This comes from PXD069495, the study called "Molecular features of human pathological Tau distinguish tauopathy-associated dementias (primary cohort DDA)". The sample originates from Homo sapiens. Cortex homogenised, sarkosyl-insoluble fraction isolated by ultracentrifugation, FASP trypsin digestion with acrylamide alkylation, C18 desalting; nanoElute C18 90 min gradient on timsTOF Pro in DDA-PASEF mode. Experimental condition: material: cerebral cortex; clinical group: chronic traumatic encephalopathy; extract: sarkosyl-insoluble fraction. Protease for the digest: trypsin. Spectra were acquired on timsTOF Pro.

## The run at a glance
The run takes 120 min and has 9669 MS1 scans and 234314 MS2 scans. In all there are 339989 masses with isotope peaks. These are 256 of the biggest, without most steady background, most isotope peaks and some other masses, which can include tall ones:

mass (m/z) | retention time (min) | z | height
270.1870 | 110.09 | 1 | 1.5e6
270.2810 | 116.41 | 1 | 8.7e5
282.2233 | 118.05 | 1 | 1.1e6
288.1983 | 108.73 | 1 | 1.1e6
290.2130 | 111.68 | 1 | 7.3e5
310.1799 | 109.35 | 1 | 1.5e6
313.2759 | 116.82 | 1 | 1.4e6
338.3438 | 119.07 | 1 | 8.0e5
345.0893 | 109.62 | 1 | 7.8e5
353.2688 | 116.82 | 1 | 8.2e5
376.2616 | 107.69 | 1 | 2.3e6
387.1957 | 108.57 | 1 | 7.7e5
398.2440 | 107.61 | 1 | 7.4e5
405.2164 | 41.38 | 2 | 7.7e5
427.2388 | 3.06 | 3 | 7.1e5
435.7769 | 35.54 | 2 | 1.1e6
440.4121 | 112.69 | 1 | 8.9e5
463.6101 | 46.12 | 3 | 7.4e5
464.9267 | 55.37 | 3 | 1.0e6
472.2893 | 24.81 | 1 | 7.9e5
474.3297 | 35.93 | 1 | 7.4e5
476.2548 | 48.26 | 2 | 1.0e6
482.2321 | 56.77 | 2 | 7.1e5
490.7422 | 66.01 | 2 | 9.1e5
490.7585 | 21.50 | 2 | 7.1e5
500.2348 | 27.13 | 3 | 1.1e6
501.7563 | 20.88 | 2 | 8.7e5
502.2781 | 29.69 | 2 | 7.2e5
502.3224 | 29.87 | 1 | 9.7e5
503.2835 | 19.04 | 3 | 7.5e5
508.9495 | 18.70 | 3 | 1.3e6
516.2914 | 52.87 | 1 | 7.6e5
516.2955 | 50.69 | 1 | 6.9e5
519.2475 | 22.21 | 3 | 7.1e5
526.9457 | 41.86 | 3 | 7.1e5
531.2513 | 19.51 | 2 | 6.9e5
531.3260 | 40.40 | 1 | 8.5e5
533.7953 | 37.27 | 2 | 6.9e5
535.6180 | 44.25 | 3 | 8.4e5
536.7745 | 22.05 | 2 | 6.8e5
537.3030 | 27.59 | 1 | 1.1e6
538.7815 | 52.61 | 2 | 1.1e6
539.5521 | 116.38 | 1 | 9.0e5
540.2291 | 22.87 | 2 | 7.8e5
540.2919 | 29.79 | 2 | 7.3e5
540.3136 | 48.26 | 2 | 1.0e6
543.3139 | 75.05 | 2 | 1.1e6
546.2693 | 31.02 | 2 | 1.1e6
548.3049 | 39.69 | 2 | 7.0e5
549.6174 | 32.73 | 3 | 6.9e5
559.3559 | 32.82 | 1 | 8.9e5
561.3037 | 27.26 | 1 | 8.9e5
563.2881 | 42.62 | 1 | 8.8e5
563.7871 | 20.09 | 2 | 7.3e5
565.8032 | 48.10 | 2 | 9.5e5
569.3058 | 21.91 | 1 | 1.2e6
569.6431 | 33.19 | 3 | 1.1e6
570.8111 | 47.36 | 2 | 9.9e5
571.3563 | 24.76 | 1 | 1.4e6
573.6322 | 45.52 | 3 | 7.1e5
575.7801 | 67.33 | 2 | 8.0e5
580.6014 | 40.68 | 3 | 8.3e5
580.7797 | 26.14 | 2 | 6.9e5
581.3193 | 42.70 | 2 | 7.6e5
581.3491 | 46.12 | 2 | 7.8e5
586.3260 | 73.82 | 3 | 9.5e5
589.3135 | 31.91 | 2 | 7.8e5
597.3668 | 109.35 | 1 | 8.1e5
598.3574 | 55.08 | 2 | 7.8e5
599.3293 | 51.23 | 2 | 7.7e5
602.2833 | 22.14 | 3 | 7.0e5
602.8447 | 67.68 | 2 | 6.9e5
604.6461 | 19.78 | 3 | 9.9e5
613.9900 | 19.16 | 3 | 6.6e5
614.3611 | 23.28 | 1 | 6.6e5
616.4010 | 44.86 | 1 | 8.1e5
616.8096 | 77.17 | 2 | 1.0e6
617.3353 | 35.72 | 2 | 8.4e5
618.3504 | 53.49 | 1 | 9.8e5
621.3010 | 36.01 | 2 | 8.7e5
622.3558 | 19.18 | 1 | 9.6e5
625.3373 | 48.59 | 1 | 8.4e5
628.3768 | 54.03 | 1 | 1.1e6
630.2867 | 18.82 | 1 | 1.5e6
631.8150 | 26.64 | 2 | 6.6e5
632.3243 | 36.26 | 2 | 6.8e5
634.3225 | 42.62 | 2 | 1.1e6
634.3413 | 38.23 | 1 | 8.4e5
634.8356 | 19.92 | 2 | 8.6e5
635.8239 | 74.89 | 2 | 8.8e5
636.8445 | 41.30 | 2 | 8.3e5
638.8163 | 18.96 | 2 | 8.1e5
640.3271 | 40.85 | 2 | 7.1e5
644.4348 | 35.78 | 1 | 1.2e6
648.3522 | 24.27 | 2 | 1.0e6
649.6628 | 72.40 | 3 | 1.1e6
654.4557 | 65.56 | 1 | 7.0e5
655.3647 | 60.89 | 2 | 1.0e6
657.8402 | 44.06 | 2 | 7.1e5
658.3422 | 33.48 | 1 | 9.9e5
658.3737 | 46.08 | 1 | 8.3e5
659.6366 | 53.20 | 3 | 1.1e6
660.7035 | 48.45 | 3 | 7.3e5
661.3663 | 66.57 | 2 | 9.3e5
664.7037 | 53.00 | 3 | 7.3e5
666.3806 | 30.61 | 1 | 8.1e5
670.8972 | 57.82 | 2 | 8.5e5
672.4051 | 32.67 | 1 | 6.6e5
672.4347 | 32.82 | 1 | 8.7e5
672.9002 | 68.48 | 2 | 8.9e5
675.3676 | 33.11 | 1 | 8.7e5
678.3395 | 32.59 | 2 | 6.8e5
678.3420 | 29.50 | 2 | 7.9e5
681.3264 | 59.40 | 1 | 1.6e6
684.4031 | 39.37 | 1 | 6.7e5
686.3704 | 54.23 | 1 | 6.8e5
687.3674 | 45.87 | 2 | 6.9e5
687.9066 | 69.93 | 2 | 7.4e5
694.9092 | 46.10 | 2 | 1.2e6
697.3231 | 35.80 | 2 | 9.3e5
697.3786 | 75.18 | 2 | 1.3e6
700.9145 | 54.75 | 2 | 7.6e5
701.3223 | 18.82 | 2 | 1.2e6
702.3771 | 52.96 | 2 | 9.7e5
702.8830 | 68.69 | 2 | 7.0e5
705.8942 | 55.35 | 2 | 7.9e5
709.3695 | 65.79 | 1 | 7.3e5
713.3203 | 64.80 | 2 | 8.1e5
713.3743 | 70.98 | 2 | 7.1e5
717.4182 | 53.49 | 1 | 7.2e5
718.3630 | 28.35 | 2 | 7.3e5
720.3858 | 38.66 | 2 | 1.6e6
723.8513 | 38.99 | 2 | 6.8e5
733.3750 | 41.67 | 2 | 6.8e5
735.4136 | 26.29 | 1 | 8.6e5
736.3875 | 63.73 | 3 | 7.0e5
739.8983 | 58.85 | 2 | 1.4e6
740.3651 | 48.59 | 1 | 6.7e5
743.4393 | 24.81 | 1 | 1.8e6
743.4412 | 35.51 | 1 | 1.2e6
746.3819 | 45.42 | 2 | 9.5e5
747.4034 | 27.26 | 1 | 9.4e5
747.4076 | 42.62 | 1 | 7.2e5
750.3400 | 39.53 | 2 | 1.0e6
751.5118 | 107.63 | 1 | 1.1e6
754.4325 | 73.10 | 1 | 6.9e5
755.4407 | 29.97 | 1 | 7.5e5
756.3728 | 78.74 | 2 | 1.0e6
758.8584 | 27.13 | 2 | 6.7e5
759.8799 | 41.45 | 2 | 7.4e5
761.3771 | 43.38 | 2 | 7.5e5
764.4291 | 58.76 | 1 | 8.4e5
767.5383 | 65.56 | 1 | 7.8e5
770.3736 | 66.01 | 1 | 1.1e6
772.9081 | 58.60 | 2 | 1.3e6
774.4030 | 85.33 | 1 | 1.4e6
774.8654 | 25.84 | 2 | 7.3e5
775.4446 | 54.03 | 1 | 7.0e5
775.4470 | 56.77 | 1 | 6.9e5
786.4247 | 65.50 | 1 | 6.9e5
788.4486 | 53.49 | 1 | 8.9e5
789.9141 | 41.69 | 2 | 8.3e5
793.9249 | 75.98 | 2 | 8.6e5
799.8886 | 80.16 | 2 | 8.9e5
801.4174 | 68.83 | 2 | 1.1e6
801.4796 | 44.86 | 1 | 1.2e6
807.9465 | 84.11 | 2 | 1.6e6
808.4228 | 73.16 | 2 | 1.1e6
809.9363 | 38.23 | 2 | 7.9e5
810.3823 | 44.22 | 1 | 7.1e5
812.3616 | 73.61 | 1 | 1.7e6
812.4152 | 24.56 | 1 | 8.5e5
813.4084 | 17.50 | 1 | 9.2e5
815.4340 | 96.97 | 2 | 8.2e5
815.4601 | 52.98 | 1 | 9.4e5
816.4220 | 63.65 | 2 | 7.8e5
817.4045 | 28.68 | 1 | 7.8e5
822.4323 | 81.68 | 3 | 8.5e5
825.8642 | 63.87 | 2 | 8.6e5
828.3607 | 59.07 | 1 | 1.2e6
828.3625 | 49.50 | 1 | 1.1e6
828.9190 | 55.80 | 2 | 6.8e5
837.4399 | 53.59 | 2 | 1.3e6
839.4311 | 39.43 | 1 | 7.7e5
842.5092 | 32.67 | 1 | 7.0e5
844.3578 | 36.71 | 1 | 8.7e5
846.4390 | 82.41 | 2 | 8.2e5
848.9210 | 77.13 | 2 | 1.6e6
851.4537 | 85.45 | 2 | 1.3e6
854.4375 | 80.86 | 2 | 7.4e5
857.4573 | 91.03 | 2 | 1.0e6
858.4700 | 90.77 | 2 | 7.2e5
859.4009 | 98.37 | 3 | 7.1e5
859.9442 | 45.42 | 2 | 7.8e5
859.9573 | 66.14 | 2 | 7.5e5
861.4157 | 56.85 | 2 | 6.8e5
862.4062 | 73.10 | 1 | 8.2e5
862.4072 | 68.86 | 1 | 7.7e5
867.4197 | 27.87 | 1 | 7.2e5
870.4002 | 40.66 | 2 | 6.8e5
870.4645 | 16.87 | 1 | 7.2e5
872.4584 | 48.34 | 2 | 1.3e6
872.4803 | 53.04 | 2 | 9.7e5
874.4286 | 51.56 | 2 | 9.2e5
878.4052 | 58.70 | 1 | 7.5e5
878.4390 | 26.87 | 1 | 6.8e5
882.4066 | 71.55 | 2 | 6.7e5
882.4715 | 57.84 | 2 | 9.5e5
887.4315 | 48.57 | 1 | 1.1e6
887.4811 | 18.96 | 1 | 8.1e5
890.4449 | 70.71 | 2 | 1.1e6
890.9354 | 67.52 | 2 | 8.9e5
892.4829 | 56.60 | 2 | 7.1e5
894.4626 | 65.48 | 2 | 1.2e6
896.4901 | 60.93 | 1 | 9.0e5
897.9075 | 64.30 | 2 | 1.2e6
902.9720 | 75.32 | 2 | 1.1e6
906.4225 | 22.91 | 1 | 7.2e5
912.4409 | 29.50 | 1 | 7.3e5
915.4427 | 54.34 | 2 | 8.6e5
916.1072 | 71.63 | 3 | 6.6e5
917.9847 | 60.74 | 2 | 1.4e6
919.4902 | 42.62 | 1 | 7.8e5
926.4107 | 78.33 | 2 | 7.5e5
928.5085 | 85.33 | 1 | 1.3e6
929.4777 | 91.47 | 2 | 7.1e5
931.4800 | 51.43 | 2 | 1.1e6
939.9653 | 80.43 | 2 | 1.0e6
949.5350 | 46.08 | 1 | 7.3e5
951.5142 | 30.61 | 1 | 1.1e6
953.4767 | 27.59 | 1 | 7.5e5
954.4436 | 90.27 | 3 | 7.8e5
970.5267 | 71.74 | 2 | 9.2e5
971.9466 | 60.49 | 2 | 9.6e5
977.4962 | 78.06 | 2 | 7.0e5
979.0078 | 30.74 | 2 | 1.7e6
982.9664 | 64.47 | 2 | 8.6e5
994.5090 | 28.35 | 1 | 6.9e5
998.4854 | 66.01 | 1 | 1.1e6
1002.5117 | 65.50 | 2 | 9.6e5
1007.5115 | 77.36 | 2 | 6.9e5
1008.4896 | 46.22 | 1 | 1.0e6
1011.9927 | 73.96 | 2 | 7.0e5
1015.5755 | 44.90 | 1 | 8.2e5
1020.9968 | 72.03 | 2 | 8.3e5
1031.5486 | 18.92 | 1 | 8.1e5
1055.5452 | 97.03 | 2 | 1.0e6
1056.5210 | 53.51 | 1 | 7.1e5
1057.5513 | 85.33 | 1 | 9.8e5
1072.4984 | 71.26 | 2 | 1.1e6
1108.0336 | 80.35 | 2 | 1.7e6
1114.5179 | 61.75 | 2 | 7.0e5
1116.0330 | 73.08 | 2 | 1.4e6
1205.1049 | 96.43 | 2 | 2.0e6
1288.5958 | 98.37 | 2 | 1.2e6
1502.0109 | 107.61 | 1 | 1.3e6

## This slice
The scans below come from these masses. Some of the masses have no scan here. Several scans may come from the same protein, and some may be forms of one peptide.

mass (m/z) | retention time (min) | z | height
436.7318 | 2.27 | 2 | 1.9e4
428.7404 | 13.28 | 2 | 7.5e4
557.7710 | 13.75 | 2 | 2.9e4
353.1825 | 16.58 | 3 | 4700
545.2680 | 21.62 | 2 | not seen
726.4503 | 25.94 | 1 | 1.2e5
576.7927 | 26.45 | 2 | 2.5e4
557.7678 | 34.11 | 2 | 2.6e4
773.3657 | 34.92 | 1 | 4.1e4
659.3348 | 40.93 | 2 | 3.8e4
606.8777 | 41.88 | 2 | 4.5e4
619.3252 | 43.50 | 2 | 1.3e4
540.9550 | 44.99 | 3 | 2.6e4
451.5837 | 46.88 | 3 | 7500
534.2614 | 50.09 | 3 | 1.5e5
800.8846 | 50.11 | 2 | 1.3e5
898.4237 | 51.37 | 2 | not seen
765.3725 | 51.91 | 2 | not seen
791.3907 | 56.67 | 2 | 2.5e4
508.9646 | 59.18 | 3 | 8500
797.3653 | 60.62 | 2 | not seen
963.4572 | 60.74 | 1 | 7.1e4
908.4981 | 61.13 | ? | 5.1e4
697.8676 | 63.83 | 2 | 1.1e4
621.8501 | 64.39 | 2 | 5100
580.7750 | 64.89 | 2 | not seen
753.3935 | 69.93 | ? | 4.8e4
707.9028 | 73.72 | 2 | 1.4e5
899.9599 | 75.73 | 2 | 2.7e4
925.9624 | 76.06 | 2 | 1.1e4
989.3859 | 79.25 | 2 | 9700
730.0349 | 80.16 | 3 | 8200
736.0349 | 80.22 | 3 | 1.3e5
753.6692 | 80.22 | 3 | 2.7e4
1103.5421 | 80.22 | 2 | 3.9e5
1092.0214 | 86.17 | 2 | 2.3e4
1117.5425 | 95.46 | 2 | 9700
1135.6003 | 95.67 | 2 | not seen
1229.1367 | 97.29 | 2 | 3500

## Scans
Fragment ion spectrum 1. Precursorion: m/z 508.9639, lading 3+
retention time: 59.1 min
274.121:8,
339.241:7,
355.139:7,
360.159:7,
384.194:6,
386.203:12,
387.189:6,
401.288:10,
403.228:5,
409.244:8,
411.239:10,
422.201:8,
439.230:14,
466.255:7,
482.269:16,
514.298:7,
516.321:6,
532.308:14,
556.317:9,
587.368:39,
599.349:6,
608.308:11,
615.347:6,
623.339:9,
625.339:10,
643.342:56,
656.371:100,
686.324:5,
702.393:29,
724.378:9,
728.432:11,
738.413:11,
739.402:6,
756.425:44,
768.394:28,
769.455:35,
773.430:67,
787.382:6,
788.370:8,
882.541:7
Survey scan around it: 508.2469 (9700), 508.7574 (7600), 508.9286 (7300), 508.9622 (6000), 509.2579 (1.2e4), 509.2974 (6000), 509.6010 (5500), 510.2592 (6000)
Match: KQSLGELIGT[Dehydrated]LNAAK (fairly high)
Assigned peaks: y4-NH3 at 386.203, int. SLGE at 387.189, y4 at 403.228, b5 at 514.298, y5 at 516.321, y6 at 599.349, a6 at 615.347, b6-H2O at 625.339, b6 at 643.342, y7 at 656.371, a7 at 728.432, b7-H2O at 738.413, b7-NH3 at 739.402, b7 at 756.425, y8 at 769.455, y9 at 882.541

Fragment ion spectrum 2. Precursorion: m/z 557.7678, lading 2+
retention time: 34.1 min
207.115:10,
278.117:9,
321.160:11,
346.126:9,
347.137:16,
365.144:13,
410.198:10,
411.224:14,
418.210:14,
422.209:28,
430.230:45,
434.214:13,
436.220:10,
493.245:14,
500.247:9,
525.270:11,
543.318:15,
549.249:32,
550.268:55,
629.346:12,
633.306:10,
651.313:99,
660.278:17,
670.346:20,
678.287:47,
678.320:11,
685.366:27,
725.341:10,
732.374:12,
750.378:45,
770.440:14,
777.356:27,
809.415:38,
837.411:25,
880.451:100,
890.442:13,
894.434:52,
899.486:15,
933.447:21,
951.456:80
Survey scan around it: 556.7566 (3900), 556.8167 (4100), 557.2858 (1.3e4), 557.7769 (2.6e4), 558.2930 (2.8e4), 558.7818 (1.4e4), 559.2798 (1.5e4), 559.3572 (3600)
Match: YGGSVTGATC[Propionamide]K (high)
Assigned peaks: b3 at 278.117, y2 at 321.160, b4-H2O at 347.137, b4 at 365.144, y8-H2O++ at 410.198, y3 at 422.209, y4 at 493.245, prec-NH3++ at 549.249, y5 at 550.268, y6-H2O at 633.306, y6 at 651.313, y7-H2O at 732.374, y7 at 750.378, y8 at 837.411, y9 at 894.434, y10-H2O at 933.447, y10 at 951.456

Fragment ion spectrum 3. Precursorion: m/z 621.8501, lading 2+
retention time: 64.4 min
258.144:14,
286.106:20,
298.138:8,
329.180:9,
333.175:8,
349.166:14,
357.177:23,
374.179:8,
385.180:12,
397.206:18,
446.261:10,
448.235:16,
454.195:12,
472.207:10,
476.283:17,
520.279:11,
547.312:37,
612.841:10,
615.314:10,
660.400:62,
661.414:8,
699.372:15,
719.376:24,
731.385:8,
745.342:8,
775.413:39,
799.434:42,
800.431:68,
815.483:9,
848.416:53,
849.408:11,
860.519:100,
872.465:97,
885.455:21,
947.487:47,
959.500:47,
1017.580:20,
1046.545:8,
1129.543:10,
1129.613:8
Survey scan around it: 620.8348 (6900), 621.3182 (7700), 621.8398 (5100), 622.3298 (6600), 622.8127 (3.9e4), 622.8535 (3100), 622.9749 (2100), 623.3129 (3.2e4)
Match: LGLSPDLVVC[Propionamide]R (high)
Assigned peaks: int. GLS at 258.144, y2 at 349.166, y3 at 448.235, y4 at 547.312, prec-H2O++ at 612.841, y6 at 775.413, y7 at 872.465, y8 at 959.500, y10 at 1129.613

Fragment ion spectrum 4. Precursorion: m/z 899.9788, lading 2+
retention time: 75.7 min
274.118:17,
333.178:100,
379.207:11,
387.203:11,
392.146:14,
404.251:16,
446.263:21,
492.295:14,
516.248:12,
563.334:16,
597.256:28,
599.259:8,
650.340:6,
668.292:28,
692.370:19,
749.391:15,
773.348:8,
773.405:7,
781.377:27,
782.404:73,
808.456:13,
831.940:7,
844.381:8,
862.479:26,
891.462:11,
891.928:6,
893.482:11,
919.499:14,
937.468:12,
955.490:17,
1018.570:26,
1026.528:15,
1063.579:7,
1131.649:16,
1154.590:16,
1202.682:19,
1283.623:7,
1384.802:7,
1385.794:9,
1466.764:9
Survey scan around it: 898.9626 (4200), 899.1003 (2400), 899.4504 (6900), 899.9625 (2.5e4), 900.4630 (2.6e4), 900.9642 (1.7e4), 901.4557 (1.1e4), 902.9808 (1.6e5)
Match: VAHALAEGLGVIAC[Trioxidation]IGEK (fairly high)
Assigned peaks: y3 at 333.178, b4 at 379.207, y4 at 446.263, b5 at 492.295, b6 at 563.334, y5 at 597.256, y6 at 668.292, b7 at 692.370, b8 at 749.391, y7 at 781.377, b9 at 862.479, prec-NH3++ at 891.462, b10 at 919.499, y9 at 937.468, b11 at 1018.570, b12 at 1131.649, b13 at 1202.682, b15 at 1466.764

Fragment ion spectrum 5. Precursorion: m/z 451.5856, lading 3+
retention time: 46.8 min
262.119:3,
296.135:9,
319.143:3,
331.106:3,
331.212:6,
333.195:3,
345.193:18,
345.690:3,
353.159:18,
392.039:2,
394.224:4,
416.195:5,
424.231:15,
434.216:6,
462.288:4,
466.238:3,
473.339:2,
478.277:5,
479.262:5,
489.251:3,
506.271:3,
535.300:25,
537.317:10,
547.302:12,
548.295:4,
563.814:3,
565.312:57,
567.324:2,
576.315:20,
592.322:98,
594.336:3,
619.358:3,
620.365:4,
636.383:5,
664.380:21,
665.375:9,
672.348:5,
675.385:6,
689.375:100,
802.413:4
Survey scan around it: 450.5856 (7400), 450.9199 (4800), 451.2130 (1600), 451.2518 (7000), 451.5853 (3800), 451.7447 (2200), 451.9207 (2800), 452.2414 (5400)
Match: SAHGVLVPGGFGVR (high)
Assigned peaks: int. GGF at 262.119, b3 at 296.135, int. GGFG at 319.143, y3 at 331.212, y7++ at 345.193, b4 at 353.159, int. PGGFG at 416.195, b5-H2O at 434.216, y4 at 478.277, y5 at 535.300, a6 at 537.317, b6-H2O at 547.302, b6 at 565.312, y6 at 592.322, a7 at 636.383, b7 at 664.380, y7-NH3 at 672.348, y7 at 689.375

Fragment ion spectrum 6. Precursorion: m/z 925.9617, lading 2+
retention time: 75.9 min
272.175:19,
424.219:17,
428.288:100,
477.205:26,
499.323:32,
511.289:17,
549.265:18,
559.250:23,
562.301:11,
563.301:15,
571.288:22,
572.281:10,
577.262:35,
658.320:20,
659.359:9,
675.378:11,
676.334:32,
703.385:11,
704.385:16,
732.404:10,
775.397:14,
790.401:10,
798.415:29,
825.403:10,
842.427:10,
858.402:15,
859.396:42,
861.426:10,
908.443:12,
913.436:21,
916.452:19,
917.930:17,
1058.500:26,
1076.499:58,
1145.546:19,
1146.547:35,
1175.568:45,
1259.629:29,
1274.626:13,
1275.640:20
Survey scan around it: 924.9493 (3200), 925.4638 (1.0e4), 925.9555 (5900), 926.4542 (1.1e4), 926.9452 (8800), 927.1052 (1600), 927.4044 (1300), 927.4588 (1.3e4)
Match: VDGTGFVVYDGAVFYNK (high)
Assigned peaks: y3 at 424.219, a6 at 549.265, b6-H2O at 559.250, y4 at 571.288, b6 at 577.262, b7-H2O at 658.320, b7 at 676.334, b8 at 775.397, y14++ at 790.401, y7 at 798.415, y8 at 913.436, y9-H2O at 1058.500, y9 at 1076.499, y10 at 1175.568, y11 at 1274.626, y11 isotope at 1275.640

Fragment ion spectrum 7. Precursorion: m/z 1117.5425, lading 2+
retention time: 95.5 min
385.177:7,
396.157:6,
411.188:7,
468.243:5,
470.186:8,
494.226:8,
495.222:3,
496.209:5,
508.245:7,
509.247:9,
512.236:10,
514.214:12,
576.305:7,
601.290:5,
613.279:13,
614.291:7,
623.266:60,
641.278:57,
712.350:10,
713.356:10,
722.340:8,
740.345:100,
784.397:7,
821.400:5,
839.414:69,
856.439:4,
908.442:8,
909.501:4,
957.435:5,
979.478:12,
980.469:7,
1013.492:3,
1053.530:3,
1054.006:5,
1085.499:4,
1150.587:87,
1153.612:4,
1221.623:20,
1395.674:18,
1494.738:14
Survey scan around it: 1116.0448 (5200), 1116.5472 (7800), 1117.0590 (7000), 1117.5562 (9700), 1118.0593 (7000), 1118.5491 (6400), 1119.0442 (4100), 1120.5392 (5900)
Match: [Formyl]-VPADTEVVC[Propionamide]APPTAYIDFAR (fairly high)
Assigned peaks: b4 at 411.188, b5-H2O at 494.226, y4 at 508.245, b5 at 512.236, int. PADTE at 514.214, a6 at 613.279, b6-H2O at 623.266, b6 at 641.278, a7 at 712.350, b7-H2O at 722.340, b7 at 740.345, y6 at 784.397, b8-H2O at 821.400, b8 at 839.414, y9 at 1053.530, y19++ at 1054.006, y10 at 1150.587, y11 at 1221.623, y12 at 1395.674, y13 at 1494.738

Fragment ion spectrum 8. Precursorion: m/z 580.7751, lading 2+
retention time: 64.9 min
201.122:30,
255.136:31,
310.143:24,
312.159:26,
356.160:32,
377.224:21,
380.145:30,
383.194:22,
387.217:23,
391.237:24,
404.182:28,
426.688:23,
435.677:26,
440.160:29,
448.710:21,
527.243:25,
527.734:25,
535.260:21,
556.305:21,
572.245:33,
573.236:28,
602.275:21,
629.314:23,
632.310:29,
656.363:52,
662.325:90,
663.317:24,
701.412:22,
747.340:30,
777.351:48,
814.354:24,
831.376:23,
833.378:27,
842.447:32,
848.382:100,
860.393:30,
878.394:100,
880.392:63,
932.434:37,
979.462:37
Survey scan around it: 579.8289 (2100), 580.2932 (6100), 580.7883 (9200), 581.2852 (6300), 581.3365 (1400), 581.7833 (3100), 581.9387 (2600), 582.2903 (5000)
Match: no reliable match

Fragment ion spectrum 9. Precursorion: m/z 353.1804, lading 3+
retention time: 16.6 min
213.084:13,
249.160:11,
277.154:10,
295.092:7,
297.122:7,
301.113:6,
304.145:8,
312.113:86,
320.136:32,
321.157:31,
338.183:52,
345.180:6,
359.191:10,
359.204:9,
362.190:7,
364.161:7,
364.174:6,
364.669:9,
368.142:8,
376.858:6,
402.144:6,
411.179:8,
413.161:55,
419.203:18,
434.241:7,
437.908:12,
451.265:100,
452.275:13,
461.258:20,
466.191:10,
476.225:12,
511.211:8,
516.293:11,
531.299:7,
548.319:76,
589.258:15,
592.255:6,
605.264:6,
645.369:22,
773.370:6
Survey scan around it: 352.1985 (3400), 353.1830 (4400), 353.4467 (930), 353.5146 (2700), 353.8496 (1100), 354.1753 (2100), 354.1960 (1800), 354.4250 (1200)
Match: C[Propionamide]HTPPLYR (high)
Assigned peaks: int. LY-CO at 249.160, int. LY at 277.154, b2 at 312.113, y2-NH3 at 321.157, y2 at 338.183, b3 at 413.161, y3-NH3 at 434.241, y3 at 451.265, y4-NH3 at 531.299, y4 at 548.319, b5-H2O at 589.258, y5 at 645.369

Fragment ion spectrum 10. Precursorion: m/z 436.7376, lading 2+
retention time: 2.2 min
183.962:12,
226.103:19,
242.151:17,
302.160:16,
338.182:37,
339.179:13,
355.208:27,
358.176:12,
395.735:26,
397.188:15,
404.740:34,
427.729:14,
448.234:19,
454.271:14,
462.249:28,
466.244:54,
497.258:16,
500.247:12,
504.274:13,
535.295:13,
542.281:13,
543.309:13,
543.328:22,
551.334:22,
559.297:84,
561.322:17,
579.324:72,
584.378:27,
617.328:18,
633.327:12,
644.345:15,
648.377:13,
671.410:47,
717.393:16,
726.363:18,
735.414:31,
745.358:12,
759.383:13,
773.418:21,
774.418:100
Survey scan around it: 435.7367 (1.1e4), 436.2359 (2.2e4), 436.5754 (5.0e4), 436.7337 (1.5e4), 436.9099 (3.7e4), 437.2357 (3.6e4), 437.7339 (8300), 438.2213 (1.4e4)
Match: HSIQIM[Oxidation]K (high)
Assigned peaks: b3 at 338.182, prec-CH4SO++ at 404.740, prec-H2O++ at 427.729, b4-H2O at 448.234, b4 at 466.244, y4 at 535.295, a5 at 551.334, b5-H2O at 561.322, b5 at 579.324, y5-CH4SO at 584.378, y5 at 648.377, y6-CH4SO at 671.410, y6-H2O at 717.393, b6 at 726.363, y6 at 735.414

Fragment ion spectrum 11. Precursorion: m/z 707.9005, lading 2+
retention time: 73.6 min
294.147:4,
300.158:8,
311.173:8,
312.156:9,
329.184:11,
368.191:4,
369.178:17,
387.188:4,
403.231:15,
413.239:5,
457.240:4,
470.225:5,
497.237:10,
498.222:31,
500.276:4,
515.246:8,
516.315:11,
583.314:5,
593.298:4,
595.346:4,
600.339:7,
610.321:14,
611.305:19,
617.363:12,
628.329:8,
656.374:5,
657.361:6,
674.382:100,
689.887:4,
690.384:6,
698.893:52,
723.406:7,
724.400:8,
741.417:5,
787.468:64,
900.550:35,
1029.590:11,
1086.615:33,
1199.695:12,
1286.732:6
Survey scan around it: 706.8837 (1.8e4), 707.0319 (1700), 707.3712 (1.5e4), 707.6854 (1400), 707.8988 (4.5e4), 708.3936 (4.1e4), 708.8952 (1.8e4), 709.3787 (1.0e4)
Match: QSLGELIGTLNAAK (high)
Assigned peaks: int. LGE at 300.158, b3-H2O at 311.173, b3-NH3 at 312.156, b3 at 329.184, b4-H2O at 368.191, b4-NH3 at 369.178, int. SLGE at 387.188, y4 at 403.231, int. LGEL at 413.239, b5-H2O at 497.237, b5-NH3 at 498.222, b5 at 515.246, y5 at 516.315, y6-NH3 at 600.339, b6-H2O at 610.321, b6-NH3 at 611.305, y6 at 617.363, b6 at 628.329, y7-H2O at 656.374, y7-NH3 at 657.361, y7 at 674.382, prec-H2O++ at 698.893, b7-H2O at 723.406, b7 at 741.417, y8 at 787.468, y9 at 900.550, y10 at 1029.590, y11 at 1086.615, y12 at 1199.695, y13 at 1286.732

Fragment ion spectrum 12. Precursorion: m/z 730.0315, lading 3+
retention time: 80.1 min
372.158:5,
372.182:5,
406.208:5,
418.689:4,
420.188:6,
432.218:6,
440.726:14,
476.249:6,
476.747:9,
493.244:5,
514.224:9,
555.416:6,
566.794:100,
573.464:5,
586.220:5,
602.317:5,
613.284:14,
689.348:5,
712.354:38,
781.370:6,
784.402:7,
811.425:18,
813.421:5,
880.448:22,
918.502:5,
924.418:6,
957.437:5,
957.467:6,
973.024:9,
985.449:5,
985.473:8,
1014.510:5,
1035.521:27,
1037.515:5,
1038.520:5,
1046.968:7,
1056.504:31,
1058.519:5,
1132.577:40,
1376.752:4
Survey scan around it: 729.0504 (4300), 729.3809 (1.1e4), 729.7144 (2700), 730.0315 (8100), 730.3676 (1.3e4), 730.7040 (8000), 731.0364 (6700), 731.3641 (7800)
Match: VPADTEVVC[Propionamide]APPT[Dehydrated]AYIDFAR (very low)
Assigned peaks: y10++ at 566.794, y11++ at 602.317, b6 at 613.284, y12++ at 689.348, b7 at 712.354, y6 at 784.402, b8 at 811.425, b9 at 985.473, y9 at 1035.521, b10 at 1056.504, y10 at 1132.577

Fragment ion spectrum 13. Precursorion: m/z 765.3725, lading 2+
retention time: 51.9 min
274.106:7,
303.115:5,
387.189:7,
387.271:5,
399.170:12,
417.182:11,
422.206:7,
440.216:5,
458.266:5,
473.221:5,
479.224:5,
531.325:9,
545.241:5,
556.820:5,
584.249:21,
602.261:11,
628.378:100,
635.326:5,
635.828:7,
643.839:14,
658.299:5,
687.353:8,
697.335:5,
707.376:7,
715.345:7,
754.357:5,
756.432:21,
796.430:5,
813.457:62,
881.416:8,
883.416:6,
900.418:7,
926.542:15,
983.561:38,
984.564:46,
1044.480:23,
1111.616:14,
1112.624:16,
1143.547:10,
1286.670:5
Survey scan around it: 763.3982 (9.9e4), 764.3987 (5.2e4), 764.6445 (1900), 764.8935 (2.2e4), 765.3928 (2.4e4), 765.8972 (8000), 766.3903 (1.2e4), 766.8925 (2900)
Match: SGEIVYC[Propionamide]GQVFEK (fairly high)
Assigned peaks: b3 at 274.106, b4 at 387.189, y6 at 707.376, y7 at 881.416, y8 at 1044.480, y9 at 1143.547

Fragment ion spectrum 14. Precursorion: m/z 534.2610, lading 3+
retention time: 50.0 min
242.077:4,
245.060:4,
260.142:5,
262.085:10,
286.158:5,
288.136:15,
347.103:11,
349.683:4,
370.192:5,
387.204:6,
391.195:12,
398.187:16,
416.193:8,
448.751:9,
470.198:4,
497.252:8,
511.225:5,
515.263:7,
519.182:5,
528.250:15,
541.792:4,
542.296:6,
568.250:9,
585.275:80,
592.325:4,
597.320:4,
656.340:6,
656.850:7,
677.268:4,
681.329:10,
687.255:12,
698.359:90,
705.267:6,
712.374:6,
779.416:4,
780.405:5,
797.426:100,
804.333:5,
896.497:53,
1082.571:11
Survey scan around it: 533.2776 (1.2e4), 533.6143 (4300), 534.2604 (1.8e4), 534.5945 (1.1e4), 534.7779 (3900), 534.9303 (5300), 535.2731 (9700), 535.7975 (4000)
Match: DC[Propionamide]GATWVVLGHSER (high)
Assigned peaks: int. TW-CO at 260.142, a2 at 262.085, int. WV at 286.158, int. TW at 288.136, b3 at 347.103, y6++ at 349.683, int. TWV at 387.204, y3 at 391.195, int. GATW at 416.193, y8++ at 448.751, y4-NH3 at 511.225, b5 at 519.182, y4 at 528.250, y9++ at 541.792, y5-NH3 at 568.250, y5 at 585.275, y12++ at 656.340, a6 at 677.268, y6-NH3 at 681.329, b6-H2O at 687.255, y6 at 698.359, b6 at 705.267, y7-H2O at 779.416, y7-NH3 at 780.405, y7 at 797.426, b7 at 804.333, y8 at 896.497, y9 at 1082.571

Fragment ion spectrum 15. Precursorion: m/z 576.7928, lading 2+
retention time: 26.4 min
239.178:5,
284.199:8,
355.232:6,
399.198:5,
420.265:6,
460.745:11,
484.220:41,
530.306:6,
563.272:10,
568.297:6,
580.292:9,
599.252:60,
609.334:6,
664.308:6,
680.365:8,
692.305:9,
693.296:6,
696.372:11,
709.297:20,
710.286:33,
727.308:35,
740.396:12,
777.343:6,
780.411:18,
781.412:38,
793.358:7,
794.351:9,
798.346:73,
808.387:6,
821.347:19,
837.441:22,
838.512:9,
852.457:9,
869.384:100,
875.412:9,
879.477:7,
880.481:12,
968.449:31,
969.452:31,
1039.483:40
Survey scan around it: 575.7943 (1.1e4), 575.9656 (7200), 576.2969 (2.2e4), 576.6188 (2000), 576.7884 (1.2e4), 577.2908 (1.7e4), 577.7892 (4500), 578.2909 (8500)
Match: IAVAAQN[Deamidated]C[Propionamide]YK (high)
Assigned peaks: b3 at 284.199, b4 at 355.232, y3 at 484.220, y4 at 599.252, y5-NH3 at 710.286, y5 at 727.308, y6 at 798.346, y7 at 869.384, y8 at 968.449, y8 isotope at 969.452, y9 at 1039.483

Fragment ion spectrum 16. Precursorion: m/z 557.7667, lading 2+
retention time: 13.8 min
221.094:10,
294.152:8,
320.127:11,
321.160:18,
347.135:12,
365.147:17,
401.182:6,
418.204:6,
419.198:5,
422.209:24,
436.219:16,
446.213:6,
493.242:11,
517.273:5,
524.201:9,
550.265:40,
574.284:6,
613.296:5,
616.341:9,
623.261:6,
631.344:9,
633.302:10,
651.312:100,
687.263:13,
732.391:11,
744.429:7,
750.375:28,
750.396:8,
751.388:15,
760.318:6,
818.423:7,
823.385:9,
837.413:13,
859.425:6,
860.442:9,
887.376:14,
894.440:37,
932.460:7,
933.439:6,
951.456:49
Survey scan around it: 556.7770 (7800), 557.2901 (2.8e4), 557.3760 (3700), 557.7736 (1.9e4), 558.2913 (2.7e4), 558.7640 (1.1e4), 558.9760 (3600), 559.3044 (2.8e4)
Same precursor as scan 2, but 20 min earlier. The peaks in common include scan 2's y3, y4, y5, y6, y7, y8, y9 and y10.
Match: YGGSVTGATC[Propionamide]K (high)
Assigned peaks: b2 at 221.094, y2 at 321.160, b4-H2O at 347.135, b4 at 365.147, y3 at 422.209, y4 at 493.242, y5 at 550.265, y6-H2O at 633.302, y6 at 651.312, y7 at 750.375, y8 at 837.413, y9 at 894.440, y10-H2O at 933.439, y10 at 951.456

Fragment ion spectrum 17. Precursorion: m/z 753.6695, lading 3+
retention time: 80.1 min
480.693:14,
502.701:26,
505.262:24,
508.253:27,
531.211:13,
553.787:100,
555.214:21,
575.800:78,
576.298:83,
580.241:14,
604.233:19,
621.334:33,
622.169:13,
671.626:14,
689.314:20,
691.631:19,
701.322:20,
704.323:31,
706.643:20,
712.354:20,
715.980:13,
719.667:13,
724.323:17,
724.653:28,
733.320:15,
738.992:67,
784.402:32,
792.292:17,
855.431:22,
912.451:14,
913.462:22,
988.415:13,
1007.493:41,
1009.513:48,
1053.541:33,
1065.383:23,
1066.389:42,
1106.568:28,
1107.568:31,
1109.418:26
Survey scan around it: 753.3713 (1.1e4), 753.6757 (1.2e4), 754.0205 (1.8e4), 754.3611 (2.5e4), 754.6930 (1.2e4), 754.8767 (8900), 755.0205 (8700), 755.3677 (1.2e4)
Match: VPADTEVVC[Propionamide]APPTAYIDFAR + an iron(III) ion in place of three protons (+52.911 Da) (site open) (low)
Assigned peaks: y4 at 508.253, y10++ at 575.800, y10++ isotope at 576.298, y5 at 621.334, y6 at 784.402, y7 at 855.431, y16++ at 912.451, y9 at 1053.541, b10 at 1109.418

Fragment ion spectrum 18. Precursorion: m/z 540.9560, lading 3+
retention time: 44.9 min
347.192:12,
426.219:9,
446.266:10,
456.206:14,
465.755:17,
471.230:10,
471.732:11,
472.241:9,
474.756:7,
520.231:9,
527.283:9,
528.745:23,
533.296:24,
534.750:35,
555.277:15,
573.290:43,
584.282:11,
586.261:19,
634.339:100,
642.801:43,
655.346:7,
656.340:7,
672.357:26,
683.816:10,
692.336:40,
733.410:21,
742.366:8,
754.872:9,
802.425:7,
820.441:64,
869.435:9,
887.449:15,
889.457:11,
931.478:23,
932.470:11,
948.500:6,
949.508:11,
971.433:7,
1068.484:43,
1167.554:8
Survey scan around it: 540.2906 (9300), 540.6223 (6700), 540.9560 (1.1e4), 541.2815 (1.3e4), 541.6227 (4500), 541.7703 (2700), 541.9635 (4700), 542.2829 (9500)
Match: LAGIVVPNDGNC[Propionamide]HLK (fairly high)
Assigned peaks: y9++ at 534.750, y10++ at 584.282, y6 at 742.366, y8 at 971.433, y9 at 1068.484, y10 at 1167.554

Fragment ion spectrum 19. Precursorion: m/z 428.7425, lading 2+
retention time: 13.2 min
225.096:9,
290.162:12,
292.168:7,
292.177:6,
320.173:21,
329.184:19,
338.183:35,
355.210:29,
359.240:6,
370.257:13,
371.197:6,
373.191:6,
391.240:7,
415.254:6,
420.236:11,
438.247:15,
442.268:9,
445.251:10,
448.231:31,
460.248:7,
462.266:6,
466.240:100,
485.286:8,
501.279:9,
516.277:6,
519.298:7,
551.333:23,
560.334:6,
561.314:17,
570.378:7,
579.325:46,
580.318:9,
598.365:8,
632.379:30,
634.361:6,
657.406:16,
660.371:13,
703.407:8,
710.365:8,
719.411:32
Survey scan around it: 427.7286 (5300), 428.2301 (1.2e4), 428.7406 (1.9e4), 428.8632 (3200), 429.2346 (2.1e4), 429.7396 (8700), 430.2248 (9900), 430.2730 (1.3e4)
Against scan 10, the neutral mass is about 15.99 Da lighter. Recurring here: that scan's b3, b4 and b5. Shifted by that mass: scan 10's b6 to 710.365, y4 to 519.298, y5 to 632.379, y6 to 719.411.
Match: HSIQIMK (high)
Assigned peaks: b2 at 225.096, b5++ at 290.162, b3-H2O at 320.173, int. SIQ at 329.184, b3 at 338.183, int. QIM at 373.191, y3 at 391.240, a4 at 438.247, int. SIQI at 442.268, b4-H2O at 448.231, b4 at 466.240, y4 at 519.298, a5 at 551.333, b5-H2O at 561.314, b5 at 579.325, y5 at 632.379, b6 at 710.365, y6 at 719.411

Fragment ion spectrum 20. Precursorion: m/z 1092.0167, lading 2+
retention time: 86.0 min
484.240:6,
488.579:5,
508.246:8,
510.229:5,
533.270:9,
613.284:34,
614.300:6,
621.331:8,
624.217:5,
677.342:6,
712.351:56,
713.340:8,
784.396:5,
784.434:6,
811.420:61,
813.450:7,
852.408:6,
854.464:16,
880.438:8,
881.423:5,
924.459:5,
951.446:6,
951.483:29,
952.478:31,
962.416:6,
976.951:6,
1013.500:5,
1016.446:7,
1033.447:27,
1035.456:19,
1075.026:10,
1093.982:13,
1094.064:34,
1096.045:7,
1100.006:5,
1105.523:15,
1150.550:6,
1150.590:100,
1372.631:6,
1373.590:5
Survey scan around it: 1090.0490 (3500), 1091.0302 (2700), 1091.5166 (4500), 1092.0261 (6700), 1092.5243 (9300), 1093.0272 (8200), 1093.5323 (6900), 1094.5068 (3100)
Match: VPADTEVVC[Trioxidation]APPTAYIDFAR (low)
Assigned peaks: b5 at 484.240, y4 at 508.246, b6 at 613.284, y5 at 621.331, b7 at 712.351, y6 at 784.396, b8 at 811.420, b9 at 962.416, b10 at 1033.447, y10 at 1150.590, y12 at 1372.631

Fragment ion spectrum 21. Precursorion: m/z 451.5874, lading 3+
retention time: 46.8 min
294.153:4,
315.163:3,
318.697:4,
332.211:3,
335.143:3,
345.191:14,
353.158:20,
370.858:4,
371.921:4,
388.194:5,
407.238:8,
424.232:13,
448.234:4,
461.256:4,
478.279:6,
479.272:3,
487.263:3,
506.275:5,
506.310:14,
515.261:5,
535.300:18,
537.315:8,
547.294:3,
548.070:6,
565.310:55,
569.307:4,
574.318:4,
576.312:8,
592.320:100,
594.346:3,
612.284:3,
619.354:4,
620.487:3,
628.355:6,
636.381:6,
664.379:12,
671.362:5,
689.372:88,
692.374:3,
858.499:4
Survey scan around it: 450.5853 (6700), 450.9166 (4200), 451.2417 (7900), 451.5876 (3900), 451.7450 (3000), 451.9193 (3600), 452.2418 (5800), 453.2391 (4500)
Same precursor as scan 5 and at about the same time. The peaks in common include that scan's b4, b6, b7, y4, y5, y6, y7 and y7++.
Match: SAHGVLVPGGFGVR (fairly high)
Assigned peaks: b4-H2O at 335.143, y7++ at 345.191, b4 at 353.158, int. HGVL at 407.238, y4-NH3 at 461.256, y4 at 478.279, int. PGGFGV at 515.261, y5 at 535.300, a6 at 537.315, b6-H2O at 547.294, b6 at 565.310, y6 at 592.320, a7 at 636.381, b7 at 664.379, y7 at 689.372

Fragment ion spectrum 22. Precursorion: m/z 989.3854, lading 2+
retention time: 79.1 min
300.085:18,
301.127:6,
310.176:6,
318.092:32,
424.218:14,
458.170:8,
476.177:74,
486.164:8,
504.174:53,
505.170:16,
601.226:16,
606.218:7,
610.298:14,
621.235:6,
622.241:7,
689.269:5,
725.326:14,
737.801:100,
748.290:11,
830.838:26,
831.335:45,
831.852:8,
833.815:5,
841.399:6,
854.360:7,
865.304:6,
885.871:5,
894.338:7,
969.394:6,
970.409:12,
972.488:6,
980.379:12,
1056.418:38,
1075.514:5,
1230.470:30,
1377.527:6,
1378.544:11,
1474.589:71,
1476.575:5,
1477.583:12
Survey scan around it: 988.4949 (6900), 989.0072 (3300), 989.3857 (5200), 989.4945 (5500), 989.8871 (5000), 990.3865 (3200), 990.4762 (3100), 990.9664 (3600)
Match: DSDWPFC[Propionamide]SDEDWNYK (high)
Assigned peaks: b3-H2O at 300.085, int. WN at 301.127, y2 at 310.176, b3 at 318.092, y3 at 424.218, a4 at 476.177, b4-H2O at 486.164, b4 at 504.174, b5 at 601.226, y4 at 610.298, int. PFC[Propionamide]SD at 621.235, y10++ at 689.269, y5 at 725.326, y11++ at 737.801, b6 at 748.290, y12++ at 830.838, y12++ isotope at 831.335, y6 at 854.360, y7 at 969.394, prec-H2O++ at 980.379, y8 at 1056.418, y9 at 1230.470, y10 at 1377.527, y11 at 1474.589

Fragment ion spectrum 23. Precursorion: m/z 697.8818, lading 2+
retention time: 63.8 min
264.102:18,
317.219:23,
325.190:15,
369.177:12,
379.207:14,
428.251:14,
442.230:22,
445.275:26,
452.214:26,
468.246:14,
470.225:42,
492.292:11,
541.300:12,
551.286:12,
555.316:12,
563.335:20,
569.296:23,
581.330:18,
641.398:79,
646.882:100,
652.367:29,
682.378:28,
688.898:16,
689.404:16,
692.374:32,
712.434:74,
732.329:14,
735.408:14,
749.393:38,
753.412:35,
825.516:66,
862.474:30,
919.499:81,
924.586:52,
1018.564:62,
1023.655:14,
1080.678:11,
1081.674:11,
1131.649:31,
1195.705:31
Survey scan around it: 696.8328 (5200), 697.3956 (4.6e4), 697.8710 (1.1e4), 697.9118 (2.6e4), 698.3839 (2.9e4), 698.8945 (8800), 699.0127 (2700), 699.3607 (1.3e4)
Compared with scan 4, this peptide measures about 404.19 Da lighter. Shared peaks include that scan's b5, b6, b7, b8, b9, b10, b11 and b12. Moved by the same mass: scan 4's y6 to 264.102 (y2 here).
Match: VAHALAEGLGVIAC[Propionamide] (high)
Assigned peaks: y2 at 264.102, b4 at 379.207, b5 at 492.292, b6 at 563.335, b7 at 692.374, b8 at 749.393, b9 at 862.474, b10 at 919.499, b11 at 1018.564, b12 at 1131.649

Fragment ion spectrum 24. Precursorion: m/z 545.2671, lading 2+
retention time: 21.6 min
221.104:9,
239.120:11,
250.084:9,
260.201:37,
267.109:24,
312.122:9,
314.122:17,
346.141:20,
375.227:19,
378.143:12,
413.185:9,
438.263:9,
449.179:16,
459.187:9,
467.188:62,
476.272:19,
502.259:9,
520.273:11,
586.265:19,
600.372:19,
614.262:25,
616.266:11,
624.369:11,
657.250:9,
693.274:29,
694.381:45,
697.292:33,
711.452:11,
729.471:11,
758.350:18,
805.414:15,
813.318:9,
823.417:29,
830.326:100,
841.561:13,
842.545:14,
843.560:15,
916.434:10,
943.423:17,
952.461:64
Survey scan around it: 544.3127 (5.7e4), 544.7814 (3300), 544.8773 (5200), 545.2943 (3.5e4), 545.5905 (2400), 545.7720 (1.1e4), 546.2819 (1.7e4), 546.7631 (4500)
Match: HEEAFTDIK (high)
Assigned peaks: y2 at 260.201, b2 at 267.109, y3 at 375.227, b3-H2O at 378.143, b4-H2O at 449.179, b4 at 467.188, y4 at 476.272, a5 at 586.265, b5 at 614.262, y6 at 694.381, b6-H2O at 697.292, y7-H2O at 805.414, y7 at 823.417, b7 at 830.326, b8 at 943.423, y8 at 952.461

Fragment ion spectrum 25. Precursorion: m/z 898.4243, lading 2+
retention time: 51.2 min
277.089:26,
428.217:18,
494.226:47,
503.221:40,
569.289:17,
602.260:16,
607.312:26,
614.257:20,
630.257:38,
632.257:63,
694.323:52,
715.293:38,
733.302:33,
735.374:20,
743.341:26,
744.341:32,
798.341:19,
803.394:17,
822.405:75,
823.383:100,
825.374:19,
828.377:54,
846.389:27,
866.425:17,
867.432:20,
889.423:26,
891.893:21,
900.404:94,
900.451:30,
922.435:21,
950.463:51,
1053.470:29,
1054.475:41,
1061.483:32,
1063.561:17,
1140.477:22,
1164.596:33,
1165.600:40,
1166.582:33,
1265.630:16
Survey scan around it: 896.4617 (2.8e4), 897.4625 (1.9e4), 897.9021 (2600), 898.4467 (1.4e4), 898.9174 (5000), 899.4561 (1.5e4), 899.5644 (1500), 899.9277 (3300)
Match: C[Propionamide]PGSDVIMVENANYGR (fairly high)
Assigned peaks: int. PGSDVI at 569.289, a6 at 602.260, b6 at 630.257, y6 at 694.323, b7 at 743.341, y7 at 823.383, y8 at 922.435, y9 at 1053.470, y10 at 1166.582, y11 at 1265.630

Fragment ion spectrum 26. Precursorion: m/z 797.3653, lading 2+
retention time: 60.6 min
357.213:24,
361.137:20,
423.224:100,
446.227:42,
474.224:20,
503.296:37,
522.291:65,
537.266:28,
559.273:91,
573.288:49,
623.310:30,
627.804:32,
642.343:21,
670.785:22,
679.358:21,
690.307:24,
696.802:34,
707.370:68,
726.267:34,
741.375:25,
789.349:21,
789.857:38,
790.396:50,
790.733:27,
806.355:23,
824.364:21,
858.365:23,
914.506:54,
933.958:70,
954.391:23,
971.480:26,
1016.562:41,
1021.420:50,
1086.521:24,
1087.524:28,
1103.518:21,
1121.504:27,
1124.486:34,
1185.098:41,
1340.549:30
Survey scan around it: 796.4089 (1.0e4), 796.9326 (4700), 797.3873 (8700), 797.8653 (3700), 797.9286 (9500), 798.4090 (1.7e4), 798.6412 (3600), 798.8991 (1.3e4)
Match: SSGEIVYC[Trioxidation]GQVFEK (fairly high)
Assigned peaks: b4 at 361.137, y3 at 423.224, a5 at 446.227, b5 at 474.224, y4 at 522.291, b6 at 573.288, y6 at 707.370, y7 at 858.365, y8 at 1021.420

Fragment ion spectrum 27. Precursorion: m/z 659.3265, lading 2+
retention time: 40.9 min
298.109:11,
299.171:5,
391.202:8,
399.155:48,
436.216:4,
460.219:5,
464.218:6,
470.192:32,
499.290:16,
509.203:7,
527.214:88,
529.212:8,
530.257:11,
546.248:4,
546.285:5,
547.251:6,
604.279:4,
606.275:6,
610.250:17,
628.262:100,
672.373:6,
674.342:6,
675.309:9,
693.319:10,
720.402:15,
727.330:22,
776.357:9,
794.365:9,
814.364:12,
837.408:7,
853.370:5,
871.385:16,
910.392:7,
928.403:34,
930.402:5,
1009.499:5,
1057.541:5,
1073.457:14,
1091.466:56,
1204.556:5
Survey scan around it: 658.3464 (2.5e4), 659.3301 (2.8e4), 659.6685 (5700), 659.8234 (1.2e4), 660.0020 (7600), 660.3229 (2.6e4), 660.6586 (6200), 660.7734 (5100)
Match: IIYGGSVTGATC[Trioxidation]K (fairly high)
Assigned peaks: y2 at 298.109, y3 at 399.155, y4 at 470.192, y5-H2O at 509.203, y5 at 527.214, y6-H2O at 610.250, y6 at 628.262, b7-H2O at 672.373, y7 at 727.330, y8 at 814.364, y9-H2O at 853.370, y9 at 871.385, y10-H2O at 910.392, y10 at 928.403, y11-H2O at 1073.457, y11 at 1091.466, y12 at 1204.556

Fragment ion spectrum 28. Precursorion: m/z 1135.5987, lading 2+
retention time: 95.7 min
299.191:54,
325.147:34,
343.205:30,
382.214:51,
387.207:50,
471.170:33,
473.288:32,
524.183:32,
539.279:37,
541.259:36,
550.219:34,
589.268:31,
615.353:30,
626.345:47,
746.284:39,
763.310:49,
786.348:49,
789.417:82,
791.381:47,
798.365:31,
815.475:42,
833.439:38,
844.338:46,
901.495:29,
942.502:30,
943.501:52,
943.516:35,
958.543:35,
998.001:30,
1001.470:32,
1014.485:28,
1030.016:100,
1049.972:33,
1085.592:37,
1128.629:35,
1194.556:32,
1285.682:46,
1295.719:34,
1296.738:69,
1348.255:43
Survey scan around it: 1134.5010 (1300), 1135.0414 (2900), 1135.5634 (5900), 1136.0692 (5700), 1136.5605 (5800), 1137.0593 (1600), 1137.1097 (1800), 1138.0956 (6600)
Match: LVC[Propionamide]PAAYGEPLQAAASALGAAVR (fairly high)
Assigned peaks: b3 at 387.207, y5 at 473.288, b6 at 626.345, y9 at 815.475, y20++ at 942.502, y12 at 1085.592, y14 at 1295.719

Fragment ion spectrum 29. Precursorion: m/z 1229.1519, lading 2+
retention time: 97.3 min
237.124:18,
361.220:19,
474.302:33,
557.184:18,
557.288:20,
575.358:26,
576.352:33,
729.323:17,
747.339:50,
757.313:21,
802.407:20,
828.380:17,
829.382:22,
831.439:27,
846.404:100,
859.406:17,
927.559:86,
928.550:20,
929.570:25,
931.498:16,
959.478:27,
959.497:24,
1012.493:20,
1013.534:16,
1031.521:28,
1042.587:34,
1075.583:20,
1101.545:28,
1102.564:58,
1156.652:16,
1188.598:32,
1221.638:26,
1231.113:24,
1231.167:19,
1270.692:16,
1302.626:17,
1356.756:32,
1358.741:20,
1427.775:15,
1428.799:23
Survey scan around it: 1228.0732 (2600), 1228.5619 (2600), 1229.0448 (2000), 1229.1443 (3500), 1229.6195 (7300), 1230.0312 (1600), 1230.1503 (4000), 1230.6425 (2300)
Match: EVQFNEVLAASNLDPAALTLVSR (high)
Assigned peaks: y3 at 361.220, y4 at 474.302, y5 at 575.358, b6-H2O at 729.323, b6 at 747.339, b7-H2O at 828.380, b7-NH3 at 829.382, b7 at 846.404, y9 at 927.559, b8 at 959.478, b9-H2O at 1012.493, y10 at 1042.587, b10 at 1101.545, b11 at 1188.598, b12 at 1302.626, y13 at 1356.756, y14 at 1427.775

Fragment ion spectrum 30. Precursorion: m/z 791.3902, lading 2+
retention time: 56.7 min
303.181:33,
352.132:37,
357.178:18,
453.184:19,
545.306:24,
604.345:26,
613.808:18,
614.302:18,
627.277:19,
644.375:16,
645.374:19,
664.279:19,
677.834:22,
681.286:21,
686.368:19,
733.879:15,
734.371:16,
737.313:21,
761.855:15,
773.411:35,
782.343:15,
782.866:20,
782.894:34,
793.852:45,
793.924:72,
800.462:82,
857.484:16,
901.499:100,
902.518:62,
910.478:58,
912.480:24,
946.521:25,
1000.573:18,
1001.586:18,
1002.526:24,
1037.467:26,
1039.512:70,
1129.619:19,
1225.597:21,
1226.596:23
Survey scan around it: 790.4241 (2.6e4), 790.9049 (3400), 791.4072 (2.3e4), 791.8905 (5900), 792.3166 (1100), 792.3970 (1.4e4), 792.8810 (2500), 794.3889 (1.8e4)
Match: DLQWEHEVLEQR (high)
Assigned peaks: y2 at 303.181, b3 at 357.178, y4 at 545.306, y5 at 644.375, y11++ at 733.879, y6 at 773.411, prec-NH3++ at 782.866, y7 at 910.478, b8 at 1037.467, y8 at 1039.512, y9 at 1225.597, y9 isotope at 1226.596

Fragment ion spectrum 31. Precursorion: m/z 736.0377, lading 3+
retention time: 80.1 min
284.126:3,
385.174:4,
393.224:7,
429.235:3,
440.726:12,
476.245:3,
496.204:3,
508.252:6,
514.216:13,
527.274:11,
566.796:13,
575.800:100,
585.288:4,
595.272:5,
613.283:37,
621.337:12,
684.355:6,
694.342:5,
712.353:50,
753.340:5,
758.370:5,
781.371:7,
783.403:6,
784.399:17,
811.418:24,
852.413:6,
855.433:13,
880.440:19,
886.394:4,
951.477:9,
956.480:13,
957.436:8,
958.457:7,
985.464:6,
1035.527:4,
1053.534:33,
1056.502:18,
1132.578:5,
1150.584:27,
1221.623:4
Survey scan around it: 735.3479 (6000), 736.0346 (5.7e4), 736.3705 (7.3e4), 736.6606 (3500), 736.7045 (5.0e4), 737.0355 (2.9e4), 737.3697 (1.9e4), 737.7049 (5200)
Against scan 7, this peptide measures about 27.98 Da lighter. The peaks in common include scan 7's y4, y6, y9, y10 and y11. Shifted by that mass: scan 7's b7 to 712.353, b8 to 811.418.
Match: VPADTEVVC[Propionamide]APPTAYIDFAR (high)
Assigned peaks: int. PAD at 284.126, int. PADT at 385.174, y3 at 393.224, int. TEVV at 429.235, y4 at 508.252, int. PADTE at 514.216, y9++ at 527.274, y10-H2O++ at 566.796, y10++ at 575.800, a6 at 585.288, b6-H2O at 595.272, b6 at 613.283, y5 at 621.337, a7 at 684.355, b7-H2O at 694.342, b7 at 712.353, y6 at 784.399, b8 at 811.418, y7 at 855.433, y8 at 956.480, b9 at 985.464, y9-H2O at 1035.527, y9 at 1053.534, b10 at 1056.502, y10-H2O at 1132.578, y10 at 1150.584, y11 at 1221.623

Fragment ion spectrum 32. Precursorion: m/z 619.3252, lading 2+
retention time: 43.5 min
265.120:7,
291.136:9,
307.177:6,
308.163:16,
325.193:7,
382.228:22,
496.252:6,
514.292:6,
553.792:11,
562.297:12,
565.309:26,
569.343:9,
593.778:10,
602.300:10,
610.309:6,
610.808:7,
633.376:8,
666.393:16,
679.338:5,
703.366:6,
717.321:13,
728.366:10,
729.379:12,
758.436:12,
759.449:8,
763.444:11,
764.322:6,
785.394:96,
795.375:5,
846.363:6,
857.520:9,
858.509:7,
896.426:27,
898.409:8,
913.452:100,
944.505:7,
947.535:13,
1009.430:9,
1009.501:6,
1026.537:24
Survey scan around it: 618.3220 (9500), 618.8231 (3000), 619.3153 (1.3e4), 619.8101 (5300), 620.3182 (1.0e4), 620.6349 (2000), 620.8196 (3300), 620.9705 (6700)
Match: NPLQGYYQVR (high)
Assigned peaks: b3-H2O at 307.177, b3-NH3 at 308.163, y9++ at 562.297, y4 at 565.309, prec-H2O++ at 610.309, prec-NH3++ at 610.808, y5 at 728.366, y6 at 785.394, y7-NH3 at 896.426, y7 at 913.452, y8-NH3 at 1009.501, y8 at 1026.537

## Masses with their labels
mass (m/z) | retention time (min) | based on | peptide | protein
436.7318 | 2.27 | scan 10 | HSIQIM[Oxidation]K | RPL18A
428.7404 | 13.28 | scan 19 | HSIQIMK | RPL18A
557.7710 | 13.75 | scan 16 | YGGSVTGATC[Propionamide]K | TPI1
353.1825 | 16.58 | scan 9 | C[Propionamide]HTPPLYR | RPL18A
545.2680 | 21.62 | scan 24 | HEEAFTDIK | GAS8
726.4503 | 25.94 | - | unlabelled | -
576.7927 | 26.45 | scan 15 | IAVAAQN[Deamidated]C[Propionamide]YK | TPI1
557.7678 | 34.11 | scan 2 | YGGSVTGATC[Propionamide]K | TPI1
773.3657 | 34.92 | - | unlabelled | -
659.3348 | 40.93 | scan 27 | IIYGGSVTGATC[Trioxidation]K | TPI1
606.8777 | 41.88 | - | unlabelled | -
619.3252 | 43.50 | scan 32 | NPLQGYYQVR | ADGRL1
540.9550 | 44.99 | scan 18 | LAGIVVPNDGNC[Propionamide]HLK | ITGB8
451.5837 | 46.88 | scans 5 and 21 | SAHGVLVPGGFGVR | CTPS1
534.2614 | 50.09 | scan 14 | DC[Propionamide]GATWVVLGHSER | TPI1
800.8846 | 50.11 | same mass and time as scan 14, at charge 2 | DC[Propionamide]GATWVVLGHSER | TPI1
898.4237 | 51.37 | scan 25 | C[Propionamide]PGSDVIMVENANYGR | ADGRL1
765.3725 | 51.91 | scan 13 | SGEIVYC[Propionamide]GQVFEK | RPL18A
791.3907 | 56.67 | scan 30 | DLQWEHEVLEQR | GAS8
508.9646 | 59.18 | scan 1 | KQSLGELIGT[Dehydrated]LNAAK | TPI1
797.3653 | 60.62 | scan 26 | SSGEIVYC[Trioxidation]GQVFEK | RPL18A
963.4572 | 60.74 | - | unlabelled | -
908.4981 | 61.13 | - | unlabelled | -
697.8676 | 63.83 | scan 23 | VAHALAEGLGVIAC[Propionamide] | TPI1
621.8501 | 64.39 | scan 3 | LGLSPDLVVC[Propionamide]R | CTPS1
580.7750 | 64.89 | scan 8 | unlabelled | -
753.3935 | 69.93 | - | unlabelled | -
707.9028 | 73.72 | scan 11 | QSLGELIGTLNAAK | TPI1
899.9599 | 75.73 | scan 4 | VAHALAEGLGVIAC[Trioxidation]IGEK | TPI1
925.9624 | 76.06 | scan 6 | VDGTGFVVYDGAVFYNK | ADGRL1
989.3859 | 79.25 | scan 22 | DSDWPFC[Propionamide]SDEDWNYK | FGA
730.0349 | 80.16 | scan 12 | VPADTEVVC[Propionamide]APPT[Dehydrated]AYIDFAR (only a guess) | TPI1, if the peptide is right
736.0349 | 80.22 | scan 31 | VPADTEVVC[Propionamide]APPTAYIDFAR | TPI1
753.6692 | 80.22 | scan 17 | VPADTEVVC[Propionamide]APPTAYIDFAR with an iron(III) ion in place of three protons (+52.911 Da) (unlocalised) (only a guess) | TPI1, if the peptide is right
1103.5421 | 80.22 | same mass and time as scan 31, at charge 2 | VPADTEVVC[Propionamide]APPTAYIDFAR | TPI1
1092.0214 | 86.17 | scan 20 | VPADTEVVC[Trioxidation]APPTAYIDFAR (only a guess) | TPI1, if the peptide is right
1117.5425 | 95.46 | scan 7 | [Formyl]-VPADTEVVC[Propionamide]APPTAYIDFAR | TPI1
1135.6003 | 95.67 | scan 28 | LVC[Propionamide]PAAYGEPLQAAASALGAAVR | F8A1
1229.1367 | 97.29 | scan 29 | EVQFNEVLAASNLDPAALTLVSR | GAS8

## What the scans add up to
- Scans 1, 2, 4, 7, 11, 14, 15, 16, 23, 27 and 31: 9 peptides of Triosephosphate isomerase (TPI1, P60174). These scans cover residues 19-53, 60-69, 86-99, 114-131 and 207-219 of its 249 residues. Scans 12, 17 and 20 may belong here too.
- Scans 3, 5 and 21: 2 peptides of CTP synthase 1 (CTPS1, P17812). These scans cover residues 207-217 and 363-376 of its 591 residues.
- Scans 6, 25 and 32: 3 peptides of Adhesion G protein-coupled receptor L1 (ADGRL1, O94910). These scans cover residues 50-65, 211-227 and 1435-1444 of its 1474 residues.
- Scans 9, 10, 13, 19 and 26: 4 peptides of Large ribosomal subunit protein eL20 (RPL18A, Q02543). These scans cover residues 22-29, 57-70 and 122-128 of its 176 residues.
- Scans 24, 29 and 30: 3 peptides of Dynein regulatory complex subunit 4 (GAS8, O95995). These scans cover residues 226-234, 323-334 and 382-404 of its 478 residues.